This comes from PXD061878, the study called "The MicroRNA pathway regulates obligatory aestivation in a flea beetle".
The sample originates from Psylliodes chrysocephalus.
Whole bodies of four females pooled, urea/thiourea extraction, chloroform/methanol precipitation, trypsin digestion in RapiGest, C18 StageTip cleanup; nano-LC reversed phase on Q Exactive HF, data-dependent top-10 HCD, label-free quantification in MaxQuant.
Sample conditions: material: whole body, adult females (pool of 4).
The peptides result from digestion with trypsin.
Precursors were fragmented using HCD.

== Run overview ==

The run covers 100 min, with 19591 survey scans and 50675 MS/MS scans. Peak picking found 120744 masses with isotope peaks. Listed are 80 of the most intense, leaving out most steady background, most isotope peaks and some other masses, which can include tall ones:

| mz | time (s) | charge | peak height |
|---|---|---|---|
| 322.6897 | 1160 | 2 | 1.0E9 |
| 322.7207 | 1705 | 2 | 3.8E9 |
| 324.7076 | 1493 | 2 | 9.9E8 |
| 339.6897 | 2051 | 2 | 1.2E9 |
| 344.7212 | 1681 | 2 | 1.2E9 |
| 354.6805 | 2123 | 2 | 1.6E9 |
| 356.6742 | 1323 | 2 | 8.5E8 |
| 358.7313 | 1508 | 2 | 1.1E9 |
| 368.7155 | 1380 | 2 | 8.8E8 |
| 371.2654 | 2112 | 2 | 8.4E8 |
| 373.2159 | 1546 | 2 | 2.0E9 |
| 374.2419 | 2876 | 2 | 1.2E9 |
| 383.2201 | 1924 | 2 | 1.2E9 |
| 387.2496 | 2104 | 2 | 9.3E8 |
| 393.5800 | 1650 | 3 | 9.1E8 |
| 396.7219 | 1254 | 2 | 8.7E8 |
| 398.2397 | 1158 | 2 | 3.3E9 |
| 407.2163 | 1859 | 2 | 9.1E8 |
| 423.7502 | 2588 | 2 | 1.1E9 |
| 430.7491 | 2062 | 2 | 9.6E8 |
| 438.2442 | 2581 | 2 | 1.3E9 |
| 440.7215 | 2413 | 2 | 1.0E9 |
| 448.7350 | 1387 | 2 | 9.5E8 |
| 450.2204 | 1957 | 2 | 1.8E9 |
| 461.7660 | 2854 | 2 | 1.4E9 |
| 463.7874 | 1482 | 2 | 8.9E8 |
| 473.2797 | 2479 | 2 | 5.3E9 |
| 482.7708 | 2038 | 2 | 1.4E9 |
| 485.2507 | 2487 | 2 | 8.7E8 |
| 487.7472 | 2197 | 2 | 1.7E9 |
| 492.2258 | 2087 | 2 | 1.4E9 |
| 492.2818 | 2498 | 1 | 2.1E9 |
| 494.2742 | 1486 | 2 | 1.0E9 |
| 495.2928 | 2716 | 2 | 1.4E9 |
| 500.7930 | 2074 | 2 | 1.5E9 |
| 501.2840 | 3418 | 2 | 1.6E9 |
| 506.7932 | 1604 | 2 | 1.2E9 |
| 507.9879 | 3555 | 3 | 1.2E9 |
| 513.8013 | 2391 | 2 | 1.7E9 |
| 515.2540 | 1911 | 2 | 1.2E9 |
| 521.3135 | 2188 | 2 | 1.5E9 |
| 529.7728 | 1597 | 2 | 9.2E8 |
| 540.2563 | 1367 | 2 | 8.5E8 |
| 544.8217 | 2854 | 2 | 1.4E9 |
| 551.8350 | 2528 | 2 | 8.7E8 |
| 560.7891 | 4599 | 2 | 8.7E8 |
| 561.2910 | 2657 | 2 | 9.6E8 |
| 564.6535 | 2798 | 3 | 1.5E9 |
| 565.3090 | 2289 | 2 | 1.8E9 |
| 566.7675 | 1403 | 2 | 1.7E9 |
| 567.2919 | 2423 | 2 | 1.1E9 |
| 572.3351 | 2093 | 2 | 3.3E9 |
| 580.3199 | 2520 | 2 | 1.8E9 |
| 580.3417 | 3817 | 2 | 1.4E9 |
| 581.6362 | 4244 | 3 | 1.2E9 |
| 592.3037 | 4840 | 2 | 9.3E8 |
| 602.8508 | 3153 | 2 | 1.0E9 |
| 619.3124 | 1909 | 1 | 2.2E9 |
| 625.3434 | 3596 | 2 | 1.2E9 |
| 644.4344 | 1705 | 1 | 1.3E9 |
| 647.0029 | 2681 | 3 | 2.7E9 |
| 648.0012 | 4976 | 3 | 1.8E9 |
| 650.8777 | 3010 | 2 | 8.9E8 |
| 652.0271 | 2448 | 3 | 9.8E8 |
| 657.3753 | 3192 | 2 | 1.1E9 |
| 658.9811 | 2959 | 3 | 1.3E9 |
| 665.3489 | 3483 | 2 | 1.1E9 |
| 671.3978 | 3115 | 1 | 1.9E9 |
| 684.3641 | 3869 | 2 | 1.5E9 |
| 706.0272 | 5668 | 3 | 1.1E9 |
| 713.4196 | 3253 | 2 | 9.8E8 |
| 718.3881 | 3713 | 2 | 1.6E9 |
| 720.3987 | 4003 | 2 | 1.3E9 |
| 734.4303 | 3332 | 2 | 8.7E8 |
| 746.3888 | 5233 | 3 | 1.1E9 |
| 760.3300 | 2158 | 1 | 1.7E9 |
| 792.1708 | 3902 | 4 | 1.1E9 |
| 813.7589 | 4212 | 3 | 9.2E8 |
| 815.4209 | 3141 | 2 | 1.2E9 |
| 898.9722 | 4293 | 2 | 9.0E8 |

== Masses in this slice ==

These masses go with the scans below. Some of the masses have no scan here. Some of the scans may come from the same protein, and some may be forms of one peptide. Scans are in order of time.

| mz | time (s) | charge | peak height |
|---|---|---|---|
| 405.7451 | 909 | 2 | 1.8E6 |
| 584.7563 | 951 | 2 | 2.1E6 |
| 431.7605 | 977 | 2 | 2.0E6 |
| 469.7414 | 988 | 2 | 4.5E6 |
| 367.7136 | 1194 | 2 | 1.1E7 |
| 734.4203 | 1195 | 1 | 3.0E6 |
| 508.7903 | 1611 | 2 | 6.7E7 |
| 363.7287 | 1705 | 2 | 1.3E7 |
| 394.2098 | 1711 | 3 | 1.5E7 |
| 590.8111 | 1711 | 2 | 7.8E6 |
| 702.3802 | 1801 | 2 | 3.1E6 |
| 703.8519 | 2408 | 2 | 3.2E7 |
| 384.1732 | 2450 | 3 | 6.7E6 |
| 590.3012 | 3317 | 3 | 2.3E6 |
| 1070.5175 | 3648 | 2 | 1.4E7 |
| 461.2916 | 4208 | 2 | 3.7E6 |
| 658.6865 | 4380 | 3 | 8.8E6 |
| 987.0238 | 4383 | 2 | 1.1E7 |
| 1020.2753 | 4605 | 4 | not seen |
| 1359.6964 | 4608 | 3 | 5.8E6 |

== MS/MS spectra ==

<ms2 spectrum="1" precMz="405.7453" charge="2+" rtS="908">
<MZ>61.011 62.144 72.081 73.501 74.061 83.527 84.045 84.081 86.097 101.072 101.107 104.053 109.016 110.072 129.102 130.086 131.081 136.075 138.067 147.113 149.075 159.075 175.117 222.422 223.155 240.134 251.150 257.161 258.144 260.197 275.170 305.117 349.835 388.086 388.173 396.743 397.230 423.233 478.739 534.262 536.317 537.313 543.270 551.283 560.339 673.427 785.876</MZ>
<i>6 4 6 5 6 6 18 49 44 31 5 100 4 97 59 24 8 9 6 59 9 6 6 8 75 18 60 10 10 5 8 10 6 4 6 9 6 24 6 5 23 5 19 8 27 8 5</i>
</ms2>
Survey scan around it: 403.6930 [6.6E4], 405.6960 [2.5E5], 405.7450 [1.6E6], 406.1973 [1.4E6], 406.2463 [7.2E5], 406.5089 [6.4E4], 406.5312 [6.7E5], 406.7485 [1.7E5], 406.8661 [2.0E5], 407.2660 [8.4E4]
Interpretation: HLTALQK (99%)
Fragment assignments:
imm(H) 110.072
a2 223.155
b2 251.150
y1 147.113
y1-H2O 129.102
imm(K-NH3) 84.081
imm(L/I) 86.097
imm(Q) 101.072
y5 560.339
y1-NH3 130.086
b4 423.233
b5 536.317
imm(Q-NH3) 84.045
y2-NH3 258.144
y2-H2O 257.161
precursor-H2O^2 396.743
y2 275.170
y6 673.427
precursor-NH3^2 397.230
imm(T) 74.061
imm(K) 101.107

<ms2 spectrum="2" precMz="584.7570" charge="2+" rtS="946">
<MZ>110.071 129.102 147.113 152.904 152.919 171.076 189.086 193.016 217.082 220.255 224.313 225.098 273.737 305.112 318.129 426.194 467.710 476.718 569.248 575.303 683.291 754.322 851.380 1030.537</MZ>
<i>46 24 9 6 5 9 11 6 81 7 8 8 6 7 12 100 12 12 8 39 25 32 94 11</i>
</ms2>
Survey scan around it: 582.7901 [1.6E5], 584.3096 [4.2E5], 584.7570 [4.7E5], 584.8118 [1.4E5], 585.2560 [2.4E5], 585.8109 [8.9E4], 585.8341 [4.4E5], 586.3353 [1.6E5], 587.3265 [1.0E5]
Interpretation: TDTPANC[Carbamidomethyl]YAR (99%)
Fragment assignments:
y7^2 426.194
y7 851.380
b2 217.082
y6 754.322
y5 683.291
b3 318.129
y8-H2O^2 467.710
y8^2 476.718
a2 189.086
y4 569.248

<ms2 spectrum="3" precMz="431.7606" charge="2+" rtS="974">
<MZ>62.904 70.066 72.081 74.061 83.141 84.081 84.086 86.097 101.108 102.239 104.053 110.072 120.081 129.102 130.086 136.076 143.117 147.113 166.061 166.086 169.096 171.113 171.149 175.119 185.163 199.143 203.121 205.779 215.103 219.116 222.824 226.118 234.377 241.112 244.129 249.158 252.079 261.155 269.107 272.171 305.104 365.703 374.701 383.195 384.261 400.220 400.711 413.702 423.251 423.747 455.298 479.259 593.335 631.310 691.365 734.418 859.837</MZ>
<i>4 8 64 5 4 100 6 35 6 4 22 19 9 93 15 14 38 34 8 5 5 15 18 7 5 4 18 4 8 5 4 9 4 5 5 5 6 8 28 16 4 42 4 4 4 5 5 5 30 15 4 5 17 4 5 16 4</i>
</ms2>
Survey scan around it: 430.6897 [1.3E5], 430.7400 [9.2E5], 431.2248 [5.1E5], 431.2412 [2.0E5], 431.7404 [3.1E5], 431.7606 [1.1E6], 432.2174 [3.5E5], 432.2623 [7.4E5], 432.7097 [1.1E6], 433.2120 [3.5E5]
Interpretation: KGVVAFNK (99%)
Fragment assignments:
imm(K-NH3) 84.081
y1-H2O 129.102
imm(V) 72.081
y1 147.113
precursor-NH3^2 423.251
y7 734.418
y1-NH3 130.086
imm(F) 120.081
y2 261.155
a1 101.108
b2-NH3 169.096
y4 479.259
y2-NH3 244.129
b5 455.298
b4 384.261

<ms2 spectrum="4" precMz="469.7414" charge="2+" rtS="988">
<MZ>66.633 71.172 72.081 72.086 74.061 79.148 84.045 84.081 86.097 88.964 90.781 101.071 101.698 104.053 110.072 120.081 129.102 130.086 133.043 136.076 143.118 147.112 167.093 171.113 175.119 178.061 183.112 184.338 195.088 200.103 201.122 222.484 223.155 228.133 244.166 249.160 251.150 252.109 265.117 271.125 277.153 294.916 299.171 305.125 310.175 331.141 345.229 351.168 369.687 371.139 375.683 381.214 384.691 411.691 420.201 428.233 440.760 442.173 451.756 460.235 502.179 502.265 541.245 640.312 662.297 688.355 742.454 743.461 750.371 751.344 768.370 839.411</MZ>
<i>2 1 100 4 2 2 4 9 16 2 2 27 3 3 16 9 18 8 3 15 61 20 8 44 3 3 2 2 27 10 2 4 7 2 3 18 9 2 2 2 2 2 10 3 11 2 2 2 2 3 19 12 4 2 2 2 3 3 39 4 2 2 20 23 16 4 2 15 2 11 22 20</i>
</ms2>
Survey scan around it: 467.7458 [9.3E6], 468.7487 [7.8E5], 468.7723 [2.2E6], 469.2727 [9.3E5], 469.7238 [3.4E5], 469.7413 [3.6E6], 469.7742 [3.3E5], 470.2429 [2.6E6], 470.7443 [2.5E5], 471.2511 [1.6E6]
Interpretation: VAQVC[Carbamidomethyl]AYK (99%)
Fragment assignments:
imm(V) 72.081
a2 143.118
b2 171.113
imm(Q) 101.071
y5 640.312
y6 768.370
y1 147.112
y7 839.411
y4 541.245
y1-H2O 129.102
imm(Y) 136.076
y3 381.214
y2 310.175
y6-NH3 751.344
b3 299.171
internal AQ 200.103
imm(K-NH3) 84.081
y1-NH3 130.086
imm(Q-NH3) 84.045
y6^2 384.691
imm(C(cam)) 133.043
internal VC[Carbamidomethyl]A 331.141
y4^2 271.125
internal QV 228.133
y7-NH3^2 411.691
y7^2 420.201

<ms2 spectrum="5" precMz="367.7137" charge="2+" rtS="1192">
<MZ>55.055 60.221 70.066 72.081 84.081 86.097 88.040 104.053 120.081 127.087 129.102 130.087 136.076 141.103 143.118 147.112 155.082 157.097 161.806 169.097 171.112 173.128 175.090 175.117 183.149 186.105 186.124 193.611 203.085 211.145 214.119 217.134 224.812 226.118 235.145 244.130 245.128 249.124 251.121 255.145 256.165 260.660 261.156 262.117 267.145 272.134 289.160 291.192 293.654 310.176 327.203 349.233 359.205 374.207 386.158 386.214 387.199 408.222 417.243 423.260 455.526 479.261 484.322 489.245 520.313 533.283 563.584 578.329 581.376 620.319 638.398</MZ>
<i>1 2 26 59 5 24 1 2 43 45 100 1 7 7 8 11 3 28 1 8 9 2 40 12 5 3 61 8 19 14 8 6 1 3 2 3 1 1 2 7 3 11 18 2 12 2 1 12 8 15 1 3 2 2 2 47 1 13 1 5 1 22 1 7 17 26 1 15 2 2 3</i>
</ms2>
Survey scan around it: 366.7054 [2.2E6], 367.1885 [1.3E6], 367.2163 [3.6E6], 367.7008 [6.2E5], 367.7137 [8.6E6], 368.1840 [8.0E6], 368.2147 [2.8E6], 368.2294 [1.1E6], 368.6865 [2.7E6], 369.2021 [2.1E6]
Compared with scan 3, the neutral mass is about 128.09 Da lighter. Recurring here: that scan's y1, y2 and y4. Moved by the same mass: that scan's b4 to 256.165 (b3 here), b5 to 327.203 (b4 here).
Interpretation: GVVAFNK (99%)
Fragment assignments:
a2 129.102
imm(V) 72.081
imm(F) 120.081
b2 157.097
y4 479.261
y2 261.156
y5 578.329
y3 408.222
y1 147.112
imm(K-NH3) 84.081
y2-NH3 244.130
b3 256.165
y1-NH3 130.087
b4 327.203

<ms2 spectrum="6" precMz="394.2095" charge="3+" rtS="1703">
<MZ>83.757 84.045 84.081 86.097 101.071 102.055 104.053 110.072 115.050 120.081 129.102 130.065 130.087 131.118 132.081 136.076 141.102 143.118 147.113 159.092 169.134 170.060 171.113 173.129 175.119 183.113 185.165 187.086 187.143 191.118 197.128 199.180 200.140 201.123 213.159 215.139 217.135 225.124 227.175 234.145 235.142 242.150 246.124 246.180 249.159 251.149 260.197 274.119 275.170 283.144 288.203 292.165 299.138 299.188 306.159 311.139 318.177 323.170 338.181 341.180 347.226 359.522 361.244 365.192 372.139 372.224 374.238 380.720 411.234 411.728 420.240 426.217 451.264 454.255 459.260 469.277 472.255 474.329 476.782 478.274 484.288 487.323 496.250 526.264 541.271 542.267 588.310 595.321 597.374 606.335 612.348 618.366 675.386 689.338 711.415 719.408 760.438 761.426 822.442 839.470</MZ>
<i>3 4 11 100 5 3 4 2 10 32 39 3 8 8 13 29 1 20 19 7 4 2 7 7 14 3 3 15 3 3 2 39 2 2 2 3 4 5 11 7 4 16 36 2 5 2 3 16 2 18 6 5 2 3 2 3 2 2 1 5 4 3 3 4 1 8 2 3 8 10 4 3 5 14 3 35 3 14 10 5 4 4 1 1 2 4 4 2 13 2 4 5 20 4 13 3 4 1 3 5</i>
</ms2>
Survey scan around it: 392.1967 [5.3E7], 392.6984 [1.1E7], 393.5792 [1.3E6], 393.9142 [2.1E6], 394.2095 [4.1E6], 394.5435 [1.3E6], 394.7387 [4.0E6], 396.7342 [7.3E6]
Interpretation: SWFYKPPGAK (99%)
Fragment assignments:
y1-H2O 129.102
a2 246.124
y5 469.277
imm(F) 120.081
imm(Y) 136.076
y1 147.113
b2 274.119
y8^2 454.255
y6 597.374
imm(K-NH3) 84.081
y4 372.224
y1-NH3 130.087
imm(W) 159.092
y7 760.438
y5^2 235.142
y7^2 380.720
y6^2 299.188
internal PPGA 323.170
y2-H2O 200.140
y2-NH3 201.123
y3 275.170
Likely co-fragmented peptide: LLLQVQHISK, charge 3, m/z 393.58; its peaks: b2 227.175, y2 234.145, y3 347.226, y4 484.288, y5 612.348, y6 711.415, y7 839.470

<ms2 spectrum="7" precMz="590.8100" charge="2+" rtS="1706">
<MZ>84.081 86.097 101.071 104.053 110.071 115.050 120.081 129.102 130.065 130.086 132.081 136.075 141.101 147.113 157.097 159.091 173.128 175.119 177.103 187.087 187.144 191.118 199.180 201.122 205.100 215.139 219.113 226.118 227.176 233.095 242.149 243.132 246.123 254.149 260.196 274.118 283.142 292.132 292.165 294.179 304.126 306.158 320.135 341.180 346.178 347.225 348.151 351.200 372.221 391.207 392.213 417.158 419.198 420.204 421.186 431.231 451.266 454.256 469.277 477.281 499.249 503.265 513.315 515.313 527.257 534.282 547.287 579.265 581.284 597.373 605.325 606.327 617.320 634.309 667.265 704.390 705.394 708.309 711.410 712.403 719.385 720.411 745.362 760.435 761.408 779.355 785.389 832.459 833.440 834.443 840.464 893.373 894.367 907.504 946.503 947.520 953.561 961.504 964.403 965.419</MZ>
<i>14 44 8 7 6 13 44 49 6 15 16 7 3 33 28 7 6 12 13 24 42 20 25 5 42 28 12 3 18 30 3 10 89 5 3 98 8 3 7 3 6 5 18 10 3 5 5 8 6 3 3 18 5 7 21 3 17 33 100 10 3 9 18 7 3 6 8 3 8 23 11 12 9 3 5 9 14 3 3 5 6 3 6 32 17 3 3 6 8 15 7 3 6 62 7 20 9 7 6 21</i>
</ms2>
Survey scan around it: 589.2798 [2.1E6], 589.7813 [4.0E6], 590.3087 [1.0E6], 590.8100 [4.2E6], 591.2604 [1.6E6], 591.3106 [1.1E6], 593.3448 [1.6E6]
The same neutral mass as scan 6, at another charge and at about the same time. Shared peaks include that scan's b2, y1, y4, y5, y6, y7 and y8^2.
Interpretation: SWFYKPPGAK (99%)
Fragment assignments:
y5 469.277
b2 274.118
a2 246.123
y8 907.504
y1-H2O 129.102
imm(F) 120.081
y1 147.113
y8^2 454.256
y7 760.435
y6 597.373
b3 421.186
y1-NH3 130.086
imm(K-NH3) 84.081
imm(Y) 136.075
imm(W) 159.091
y4 372.221
y2-NH3 201.122
internal PGA 226.118
Likely co-fragmented peptide: TMLEVATNATK, charge 2, m/z 589.81; its peaks: b2 233.095, b3 346.178, y6 605.325, y7 704.390, y8 833.440

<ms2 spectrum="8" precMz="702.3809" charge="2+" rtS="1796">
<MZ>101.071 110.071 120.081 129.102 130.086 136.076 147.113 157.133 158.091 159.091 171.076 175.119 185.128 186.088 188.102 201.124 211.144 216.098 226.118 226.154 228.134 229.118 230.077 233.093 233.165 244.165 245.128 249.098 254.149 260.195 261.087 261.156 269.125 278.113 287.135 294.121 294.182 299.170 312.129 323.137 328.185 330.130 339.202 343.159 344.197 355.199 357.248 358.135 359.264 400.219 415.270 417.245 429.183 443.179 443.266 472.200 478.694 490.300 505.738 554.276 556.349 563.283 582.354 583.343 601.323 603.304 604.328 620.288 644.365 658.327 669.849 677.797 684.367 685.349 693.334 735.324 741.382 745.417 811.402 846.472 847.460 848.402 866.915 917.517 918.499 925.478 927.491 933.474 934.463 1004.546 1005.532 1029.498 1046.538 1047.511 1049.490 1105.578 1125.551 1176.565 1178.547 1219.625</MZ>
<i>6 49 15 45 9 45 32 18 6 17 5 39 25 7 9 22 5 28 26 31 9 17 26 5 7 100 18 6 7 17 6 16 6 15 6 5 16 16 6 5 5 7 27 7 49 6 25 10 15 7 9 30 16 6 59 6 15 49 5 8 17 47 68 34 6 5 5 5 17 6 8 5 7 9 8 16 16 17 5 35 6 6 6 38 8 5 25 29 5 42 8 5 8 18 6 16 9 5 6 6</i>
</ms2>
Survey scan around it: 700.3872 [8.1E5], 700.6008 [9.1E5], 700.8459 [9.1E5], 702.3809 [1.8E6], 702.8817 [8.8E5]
Interpretation: LANTSATYPQIPK (99%)
Fragment assignments:
y2 244.165
y5 582.354
imm(Y) 136.076
y1-H2O 129.102
y9 1004.546
y8 917.517
y7 846.472
y1 147.113
y2-H2O 226.154
internal PQI 339.202
b2 185.128
y3 357.248
a2 157.133
b10 1047.511
y6 745.417
y10 1105.578
b3 299.170
y1-NH3 130.086
b4 400.219
internal ANT-H2O 269.125
y11 1219.625
internal ANT 287.135
imm(Q) 101.071
y11-H2O^2 601.323
b10-H2O 1029.498

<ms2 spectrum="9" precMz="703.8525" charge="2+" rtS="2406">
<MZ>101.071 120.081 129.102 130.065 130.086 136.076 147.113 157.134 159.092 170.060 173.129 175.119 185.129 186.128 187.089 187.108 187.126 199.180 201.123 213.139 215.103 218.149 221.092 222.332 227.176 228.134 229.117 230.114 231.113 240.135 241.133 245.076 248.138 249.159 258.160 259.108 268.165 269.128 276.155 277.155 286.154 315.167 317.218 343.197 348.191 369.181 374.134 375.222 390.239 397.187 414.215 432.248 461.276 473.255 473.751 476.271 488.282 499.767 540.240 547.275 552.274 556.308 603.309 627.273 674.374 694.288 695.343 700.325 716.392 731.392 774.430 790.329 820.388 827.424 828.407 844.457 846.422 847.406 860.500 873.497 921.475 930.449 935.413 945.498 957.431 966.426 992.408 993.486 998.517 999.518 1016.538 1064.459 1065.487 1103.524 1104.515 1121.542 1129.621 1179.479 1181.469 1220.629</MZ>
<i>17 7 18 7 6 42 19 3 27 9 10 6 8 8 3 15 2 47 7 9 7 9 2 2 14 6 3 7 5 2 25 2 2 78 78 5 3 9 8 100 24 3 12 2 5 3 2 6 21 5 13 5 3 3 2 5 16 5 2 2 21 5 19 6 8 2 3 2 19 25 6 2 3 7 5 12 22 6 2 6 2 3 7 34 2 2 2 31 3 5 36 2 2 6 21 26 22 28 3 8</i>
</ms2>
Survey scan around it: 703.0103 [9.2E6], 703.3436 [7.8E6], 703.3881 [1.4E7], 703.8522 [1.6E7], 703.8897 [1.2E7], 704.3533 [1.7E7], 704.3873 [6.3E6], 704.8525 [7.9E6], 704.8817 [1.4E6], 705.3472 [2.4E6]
Interpretation: WVQFDGPTTVEK (99%)
Fragment assignments:
a2 258.160
y9 993.486
imm(W) 159.092
y10 1121.542
y7 731.392
b2 286.154
y8 846.422
y10-H2O^2 552.274
y10-NH3 1104.515
y1 147.113
y1-H2O 129.102
imm(Q) 101.071
b3 414.215
y6 674.374
y11 1220.629
y2 276.155
imm(F) 120.081
y1-NH3 130.086
y10-H2O 1103.524
y3 375.222
y4 476.271
b3-NH3 397.187
y8-H2O 828.407
precursor-NH3^2 695.343
Likely co-fragmented peptide: LYIATQIDGNVAK, charge 2, m/z 703.39; its peaks: y2 218.149, b2 277.155, y3 317.218, b3 390.239, b4 461.276, y5 488.282, y6 603.309, y7 716.392, y9 945.498, y10 1016.538, y11 1129.621

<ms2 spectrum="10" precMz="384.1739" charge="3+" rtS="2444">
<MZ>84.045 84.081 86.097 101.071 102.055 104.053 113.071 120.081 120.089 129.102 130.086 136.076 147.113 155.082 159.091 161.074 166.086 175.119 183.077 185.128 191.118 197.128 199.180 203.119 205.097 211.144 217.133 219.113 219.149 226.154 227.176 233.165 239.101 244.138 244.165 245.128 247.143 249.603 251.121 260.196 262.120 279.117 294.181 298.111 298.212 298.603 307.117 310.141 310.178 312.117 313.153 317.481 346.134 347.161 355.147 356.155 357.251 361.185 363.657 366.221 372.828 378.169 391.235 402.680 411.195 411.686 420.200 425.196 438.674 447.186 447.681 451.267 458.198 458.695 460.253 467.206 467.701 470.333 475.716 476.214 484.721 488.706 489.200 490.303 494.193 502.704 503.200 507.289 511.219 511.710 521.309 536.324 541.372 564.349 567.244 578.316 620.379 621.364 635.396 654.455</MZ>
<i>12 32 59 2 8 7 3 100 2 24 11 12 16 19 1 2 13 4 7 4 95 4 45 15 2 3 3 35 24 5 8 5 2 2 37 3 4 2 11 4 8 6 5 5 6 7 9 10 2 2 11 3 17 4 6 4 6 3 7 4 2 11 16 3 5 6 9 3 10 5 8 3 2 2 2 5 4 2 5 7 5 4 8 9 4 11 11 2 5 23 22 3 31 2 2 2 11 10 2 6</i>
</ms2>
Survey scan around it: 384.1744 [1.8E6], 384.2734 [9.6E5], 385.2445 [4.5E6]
Interpretation: no peptide assigned

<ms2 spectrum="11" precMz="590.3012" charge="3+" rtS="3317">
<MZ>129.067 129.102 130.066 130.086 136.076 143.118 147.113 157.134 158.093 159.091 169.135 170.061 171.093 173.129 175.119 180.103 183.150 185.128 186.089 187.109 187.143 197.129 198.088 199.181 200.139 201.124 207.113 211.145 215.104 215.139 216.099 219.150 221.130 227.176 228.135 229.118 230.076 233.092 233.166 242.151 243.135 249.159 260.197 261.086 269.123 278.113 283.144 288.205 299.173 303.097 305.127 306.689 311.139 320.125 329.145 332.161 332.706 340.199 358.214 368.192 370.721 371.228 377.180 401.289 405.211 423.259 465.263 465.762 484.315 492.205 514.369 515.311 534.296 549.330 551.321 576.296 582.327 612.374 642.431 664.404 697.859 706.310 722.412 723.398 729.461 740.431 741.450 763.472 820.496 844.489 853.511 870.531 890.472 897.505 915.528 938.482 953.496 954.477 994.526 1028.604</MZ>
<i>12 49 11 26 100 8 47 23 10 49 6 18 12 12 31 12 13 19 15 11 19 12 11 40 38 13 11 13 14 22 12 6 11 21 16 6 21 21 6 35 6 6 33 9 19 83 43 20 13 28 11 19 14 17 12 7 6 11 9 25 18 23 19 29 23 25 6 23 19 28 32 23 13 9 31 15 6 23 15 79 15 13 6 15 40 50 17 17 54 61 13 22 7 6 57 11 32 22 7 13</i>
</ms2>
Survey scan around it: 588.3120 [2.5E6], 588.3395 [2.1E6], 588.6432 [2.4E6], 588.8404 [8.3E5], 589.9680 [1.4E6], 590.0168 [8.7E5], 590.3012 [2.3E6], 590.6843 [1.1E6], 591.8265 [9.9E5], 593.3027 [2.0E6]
Interpretation: YNVDVDNQGVIQYLK isolated at M+1 (95%)
Fragment assignments:
imm(Y) 136.076
b2 278.113
y5 664.404
y7 820.496
y1-H2O 129.102
y1 147.113
y2 260.197
y4 551.321
b4 492.205
y1-NH3 130.086
y3 423.259
internal IQY 405.211
b3 377.180
y6 763.472
b6 706.310
y4-NH3 534.296
internal NVD 329.145
b2-NH3 261.086
y5^2 332.706

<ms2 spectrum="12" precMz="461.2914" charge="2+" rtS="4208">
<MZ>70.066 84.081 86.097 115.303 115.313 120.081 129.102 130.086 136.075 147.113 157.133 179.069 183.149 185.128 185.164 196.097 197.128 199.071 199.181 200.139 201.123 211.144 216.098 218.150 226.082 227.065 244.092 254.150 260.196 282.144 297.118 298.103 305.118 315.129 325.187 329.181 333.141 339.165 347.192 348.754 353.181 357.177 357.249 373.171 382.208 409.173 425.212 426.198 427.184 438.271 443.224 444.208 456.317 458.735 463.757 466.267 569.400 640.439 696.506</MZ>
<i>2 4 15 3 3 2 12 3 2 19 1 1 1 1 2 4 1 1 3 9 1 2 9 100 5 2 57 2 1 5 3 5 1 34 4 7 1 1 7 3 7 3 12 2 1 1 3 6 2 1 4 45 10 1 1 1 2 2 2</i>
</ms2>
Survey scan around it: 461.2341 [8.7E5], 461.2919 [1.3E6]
Interpretation: [Gln->pyro-Glu]-QGLAIVPLK (99%)
Fragment assignments:
y1 147.113
imm(L/I) 86.097
y3 357.249
y1-H2O 129.102
y4 456.317
b4 353.181
b3 282.144
imm(K-NH3) 84.081
a4 325.187
y1-NH3 130.086
a3 254.150
y5 569.400
y6 640.439
imm(P) 70.066
b5 466.267
a5 438.271
y2 260.196

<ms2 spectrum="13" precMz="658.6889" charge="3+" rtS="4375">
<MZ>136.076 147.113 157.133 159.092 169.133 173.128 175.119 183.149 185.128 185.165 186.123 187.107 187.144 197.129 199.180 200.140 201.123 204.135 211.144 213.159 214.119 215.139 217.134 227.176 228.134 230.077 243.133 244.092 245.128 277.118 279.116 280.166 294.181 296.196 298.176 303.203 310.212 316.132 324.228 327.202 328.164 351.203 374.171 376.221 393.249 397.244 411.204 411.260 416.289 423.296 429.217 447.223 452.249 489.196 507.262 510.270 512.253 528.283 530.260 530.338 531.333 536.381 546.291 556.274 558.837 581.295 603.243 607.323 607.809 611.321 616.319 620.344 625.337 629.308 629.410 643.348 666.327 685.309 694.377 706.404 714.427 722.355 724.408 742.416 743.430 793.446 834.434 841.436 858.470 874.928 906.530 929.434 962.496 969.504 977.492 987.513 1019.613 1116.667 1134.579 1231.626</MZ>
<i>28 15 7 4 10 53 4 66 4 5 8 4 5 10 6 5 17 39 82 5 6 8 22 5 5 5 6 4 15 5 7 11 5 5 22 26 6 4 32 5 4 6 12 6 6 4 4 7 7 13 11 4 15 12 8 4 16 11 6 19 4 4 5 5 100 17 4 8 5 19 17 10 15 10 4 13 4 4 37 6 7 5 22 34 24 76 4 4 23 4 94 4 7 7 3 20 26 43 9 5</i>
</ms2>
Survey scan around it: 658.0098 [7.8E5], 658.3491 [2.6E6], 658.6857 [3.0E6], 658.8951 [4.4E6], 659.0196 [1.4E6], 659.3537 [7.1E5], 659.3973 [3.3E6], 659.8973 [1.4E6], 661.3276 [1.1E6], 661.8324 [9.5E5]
Interpretation: VPVTMTLPFEDNVNIVGK isolated at M+1 (99%)
Fragment assignments:
y2 204.135
b7 742.416
y3 303.203
y7 743.430
y8 858.470
b7-H2O 724.408
internal PVT 298.176
y9 987.513
b6-H2O 611.321
y5 530.338
y11^2 616.319
y1 147.113
internal PVTMTL 643.348
internal PFE 374.171
internal PFED 489.196
b5 528.283
internal PVTM 429.217
internal PVT-H2O 280.166
b2 197.129
a2 169.133
y10 1134.579
y2-H2O 186.123
y11-H2O^2 607.323
y4 416.289
y9-H2O 969.504
a7 714.427
internal PVTMT 530.260
internal VNI 327.202
y11-NH3^2 607.809
y11 1231.626
b3 296.196
b4 397.244
internal PFEDN 603.243
internal NVN 328.164
y2-NH3 187.107
y8-NH3 841.436
b5-H2O 510.270

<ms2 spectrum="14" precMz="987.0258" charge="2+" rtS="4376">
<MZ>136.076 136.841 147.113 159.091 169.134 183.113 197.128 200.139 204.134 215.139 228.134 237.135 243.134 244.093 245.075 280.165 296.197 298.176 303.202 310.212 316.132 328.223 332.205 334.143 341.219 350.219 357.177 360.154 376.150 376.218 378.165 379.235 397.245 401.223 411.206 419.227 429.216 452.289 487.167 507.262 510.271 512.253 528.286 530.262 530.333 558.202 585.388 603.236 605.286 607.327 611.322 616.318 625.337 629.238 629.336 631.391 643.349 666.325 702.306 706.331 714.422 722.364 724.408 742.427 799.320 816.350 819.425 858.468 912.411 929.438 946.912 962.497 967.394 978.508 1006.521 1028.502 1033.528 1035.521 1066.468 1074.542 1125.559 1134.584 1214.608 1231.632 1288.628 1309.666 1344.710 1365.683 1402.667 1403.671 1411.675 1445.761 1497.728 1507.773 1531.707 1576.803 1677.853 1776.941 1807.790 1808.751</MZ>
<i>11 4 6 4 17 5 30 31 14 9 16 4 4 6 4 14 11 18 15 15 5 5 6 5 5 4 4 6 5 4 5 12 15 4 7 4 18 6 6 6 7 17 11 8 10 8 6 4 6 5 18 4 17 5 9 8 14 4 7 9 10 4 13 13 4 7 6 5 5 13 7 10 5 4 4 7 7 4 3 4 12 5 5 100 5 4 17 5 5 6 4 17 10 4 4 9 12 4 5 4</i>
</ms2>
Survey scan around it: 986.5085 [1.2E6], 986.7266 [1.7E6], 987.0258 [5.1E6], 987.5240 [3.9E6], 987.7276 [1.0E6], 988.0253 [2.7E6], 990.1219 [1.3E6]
Interpretation: VPVTMTLPFEDNVNIVGK (99%)
Fragment assignments:
y11 1231.632
internal NI-CO 200.139
b2 197.128
b6-H2O 611.322
internal PVT 298.176
internal PVTM 429.216
y13 1445.761
y12 1344.710
a2 169.134
internal NI 228.134
y3 303.202
b4 397.245
internal PVT-H2O 280.165
internal PVTMTL 643.349
y2 204.134
b7-H2O 724.408
b4-H2O 379.235
y15 1677.853
b3 296.197
b5 528.286
y5 530.333
b6 629.336
y14 1576.803
internal PVTMT 530.262
b5-H2O 510.271
internal PFEDNV 702.306
y1 147.113
y8 858.468
internal TMT-H2O 316.132
y11-NH3 1214.608
y10 1134.584
internal TMT 334.143
y11^2 616.318
internal ED 245.075
precursor-NH3^2 978.508
Likely co-fragmented peptide: LTILENYYGADVIMAASK, charge 2, m/z 986.51; its peaks: b2 215.139, b3 328.223, y4 376.218, y5 507.262, y10 962.497, y11 1125.559, y12 1288.628, y13 1402.667, y14 1531.707

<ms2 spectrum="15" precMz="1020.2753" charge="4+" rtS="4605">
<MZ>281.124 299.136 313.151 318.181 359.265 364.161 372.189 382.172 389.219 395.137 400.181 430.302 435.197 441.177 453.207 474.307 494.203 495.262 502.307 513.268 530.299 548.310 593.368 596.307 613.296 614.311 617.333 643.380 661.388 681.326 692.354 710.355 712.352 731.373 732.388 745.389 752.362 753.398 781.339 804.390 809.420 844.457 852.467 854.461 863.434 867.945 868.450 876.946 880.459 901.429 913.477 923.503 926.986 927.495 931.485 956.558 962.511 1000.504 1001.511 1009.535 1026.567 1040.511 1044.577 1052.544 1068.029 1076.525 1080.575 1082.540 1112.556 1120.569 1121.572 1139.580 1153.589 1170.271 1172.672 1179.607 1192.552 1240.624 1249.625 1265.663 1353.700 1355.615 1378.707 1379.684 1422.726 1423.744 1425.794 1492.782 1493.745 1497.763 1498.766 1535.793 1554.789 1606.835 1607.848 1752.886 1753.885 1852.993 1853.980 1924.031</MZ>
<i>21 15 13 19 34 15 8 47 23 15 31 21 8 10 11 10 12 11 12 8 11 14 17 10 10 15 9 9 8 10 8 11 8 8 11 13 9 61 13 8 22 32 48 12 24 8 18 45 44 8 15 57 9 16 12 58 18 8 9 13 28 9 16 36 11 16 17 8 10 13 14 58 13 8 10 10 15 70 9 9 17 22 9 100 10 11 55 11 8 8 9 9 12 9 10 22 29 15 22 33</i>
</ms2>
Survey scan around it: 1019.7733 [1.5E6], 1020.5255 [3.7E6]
Interpretation: FGIALDQVSIKPSYSFVAPNSTPTGGSLTSEAVC[Carbamidomethyl]YAVIK isolated at M+3 (95%)
Fragment assignments:
y11 1240.624
y6 753.398
y10 1139.580
y8 923.503
y7 852.467
y17^2 876.946
y9 1052.544
y3 359.265
b18 1924.031
b8 844.457
internal PNST 400.181
y17+i 1753.885
b10-H2O 1026.567
b4 389.219
y17 1752.886
y4 430.302
internal PNS-H2O 281.124
b3 318.181
b16-H2O^2 868.450
b18^2 962.511
y5 593.368
y12 1353.700
b10 1044.577
y21^2 1076.525
b17^2+i 927.495
b17 1852.993
b9-H2O 913.477
internal C[Carbamidomethyl]YA 395.137
internal PNS 299.136
y10-H2O 1121.572
b7 745.389
y33^3 1153.589
internal PTGG 313.151
y15 1554.789
internal AVC[Carbamidomethyl]Y 494.203
b5 502.307
b9 931.485
y21-NH3^2 1068.029
a5 474.307
b15+i 1607.848
b11 1172.672
internal PSYSFV 681.326
y13-H2O 1422.726
y14+i 1498.766
b15 1606.835
b6 617.333
b17^2 926.986
y13-NH3^2 712.352
y17-H2O^2 867.945
internal PTGGSL 513.268
y14 1497.763

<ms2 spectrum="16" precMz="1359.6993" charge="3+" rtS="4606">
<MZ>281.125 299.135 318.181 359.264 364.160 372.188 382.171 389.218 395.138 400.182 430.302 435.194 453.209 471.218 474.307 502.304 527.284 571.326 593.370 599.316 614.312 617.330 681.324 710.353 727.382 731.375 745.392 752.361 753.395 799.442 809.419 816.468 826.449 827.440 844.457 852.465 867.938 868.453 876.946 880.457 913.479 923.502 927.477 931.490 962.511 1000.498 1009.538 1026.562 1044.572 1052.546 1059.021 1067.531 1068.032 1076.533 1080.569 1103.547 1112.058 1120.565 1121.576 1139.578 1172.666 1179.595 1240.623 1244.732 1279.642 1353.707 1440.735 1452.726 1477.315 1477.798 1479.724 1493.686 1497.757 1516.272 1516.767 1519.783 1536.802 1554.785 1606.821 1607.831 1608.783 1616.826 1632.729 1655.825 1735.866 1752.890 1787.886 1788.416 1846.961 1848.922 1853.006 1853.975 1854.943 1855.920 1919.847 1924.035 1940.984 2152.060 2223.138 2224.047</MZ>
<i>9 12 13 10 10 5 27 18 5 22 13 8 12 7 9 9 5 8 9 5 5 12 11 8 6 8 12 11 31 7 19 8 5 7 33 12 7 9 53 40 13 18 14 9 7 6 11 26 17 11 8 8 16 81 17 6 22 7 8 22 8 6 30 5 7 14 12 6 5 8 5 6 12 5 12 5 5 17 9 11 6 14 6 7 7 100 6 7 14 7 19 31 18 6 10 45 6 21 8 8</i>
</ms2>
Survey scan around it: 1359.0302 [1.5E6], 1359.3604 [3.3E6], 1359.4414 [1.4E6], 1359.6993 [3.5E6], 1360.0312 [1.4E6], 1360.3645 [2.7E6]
Interpretation: FGIALDQVSIKPSYSFVAPNSTPTGGSLTSEAVC[Carbamidomethyl]YAVIK isolated at M+2 (98%)
Fragment assignments:
y17 1752.890
y21^2 1076.533
y17^2 876.946
b18 1924.035
b8 844.457
y6 753.395
y11 1240.623
b10-H2O 1026.562
y22^2 1112.058
y10 1139.578
internal PNST 400.182
y21 2152.060
b17 1853.006
b4 389.218
y8 923.502
b10 1044.572
y15 1554.785
y21-NH3^2 1068.032
y18^2 927.477
y12 1353.707
b9-H2O 913.479
y4 430.302
b3 318.181
b7 745.392
y7 852.465
y29^2+i 1516.767
internal PNS 299.135
y14 1497.757
y13 1440.735
b6 617.330
internal PSYSFV 681.324
y9 1052.546
y3 359.264
b5 502.304
y5 593.370
internal PNS-H2O 281.125
a5 474.307
b9 931.490
b16-H2O^2 868.453
y21-H2O^2 1067.531
y10-H2O 1121.576
b11 1172.666
a8 816.468
b8-NH3 827.440
y16 1655.825
b18^2 962.511
y17-NH3 1735.866
y17-H2O^2 867.938
y22-NH3^2 1103.547
b7-H2O 727.382
y19 1940.984
internal C[Carbamidomethyl]YA 395.138
y29^2 1516.272
b6-H2O 599.316
b8-H2O 826.449

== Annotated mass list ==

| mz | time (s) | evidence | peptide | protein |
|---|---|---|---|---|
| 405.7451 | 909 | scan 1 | HLTALQK | Indole-3-acetaldehyde oxidase (A0A9P0CKE7) |
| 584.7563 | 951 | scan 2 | TDTPANC[Carbamidomethyl]YAR | Indole-3-acetaldehyde oxidase (A0A9P0CKE7) |
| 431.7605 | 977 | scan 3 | KGVVAFNK | Indole-3-acetaldehyde oxidase (A0A9P0CKE7) |
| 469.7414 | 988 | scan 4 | VAQVC[Carbamidomethyl]AYK | Indole-3-acetaldehyde oxidase (A0A9P0CKE7) |
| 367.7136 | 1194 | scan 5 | GVVAFNK | Indole-3-acetaldehyde oxidase (A0A9P0CKE7) |
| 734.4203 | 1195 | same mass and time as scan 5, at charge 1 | GVVAFNK | Indole-3-acetaldehyde oxidase (A0A9P0CKE7) |
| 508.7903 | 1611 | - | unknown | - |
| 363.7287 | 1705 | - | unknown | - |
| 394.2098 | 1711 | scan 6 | SWFYKPPGAK | Indole-3-acetaldehyde oxidase (A0A9P0CKE7) |
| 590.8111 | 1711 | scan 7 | SWFYKPPGAK | Indole-3-acetaldehyde oxidase (A0A9P0CKE7) |
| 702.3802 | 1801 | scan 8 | LANTSATYPQIPK | Indole-3-acetaldehyde oxidase (A0A9P0CKE7) |
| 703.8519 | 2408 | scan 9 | WVQFDGPTTVEK | Indole-3-acetaldehyde oxidase (A0A9P0CKE7) |
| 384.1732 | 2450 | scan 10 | unknown | - |
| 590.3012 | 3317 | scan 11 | YNVDVDNQGVIQYLK isolated at M+1 | Indole-3-acetaldehyde oxidase (A0A9P0CKE7) |
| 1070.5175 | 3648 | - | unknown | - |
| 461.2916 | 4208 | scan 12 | [Gln->pyro-Glu]-QGLAIVPLK | Indole-3-acetaldehyde oxidase (A0A9P0CKE7) |
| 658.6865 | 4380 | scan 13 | VPVTMTLPFEDNVNIVGK isolated at M+1 | Indole-3-acetaldehyde oxidase (A0A9P0CKE7) |
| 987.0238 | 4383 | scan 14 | VPVTMTLPFEDNVNIVGK | Indole-3-acetaldehyde oxidase (A0A9P0CKE7) |
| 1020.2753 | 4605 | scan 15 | FGIALDQVSIKPSYSFVAPNSTPTGGSLTSEAVC[Carbamidomethyl]YAVIK isolated at M+3 | Indole-3-acetaldehyde oxidase (A0A9P0CKE7) |
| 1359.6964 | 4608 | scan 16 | FGIALDQVSIKPSYSFVAPNSTPTGGSLTSEAVC[Carbamidomethyl]YAVIK isolated at M+2 | Indole-3-acetaldehyde oxidase (A0A9P0CKE7) |

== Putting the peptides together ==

- Scans 1, 2, 3, 4, 5, 6, 7, 8, 9, 11, 12, 13, 14, 15 and 16: 12 peptides of Indole-3-acetaldehyde oxidase (PSYICH_LOCUS2280, A0A9P0CKE7). These scans cover residues 777-794, 802-816, 857-866, 897-916, 925-932, 939-947, 986-1032, 1155-1164 and 1223-1234 of its 1249 residues.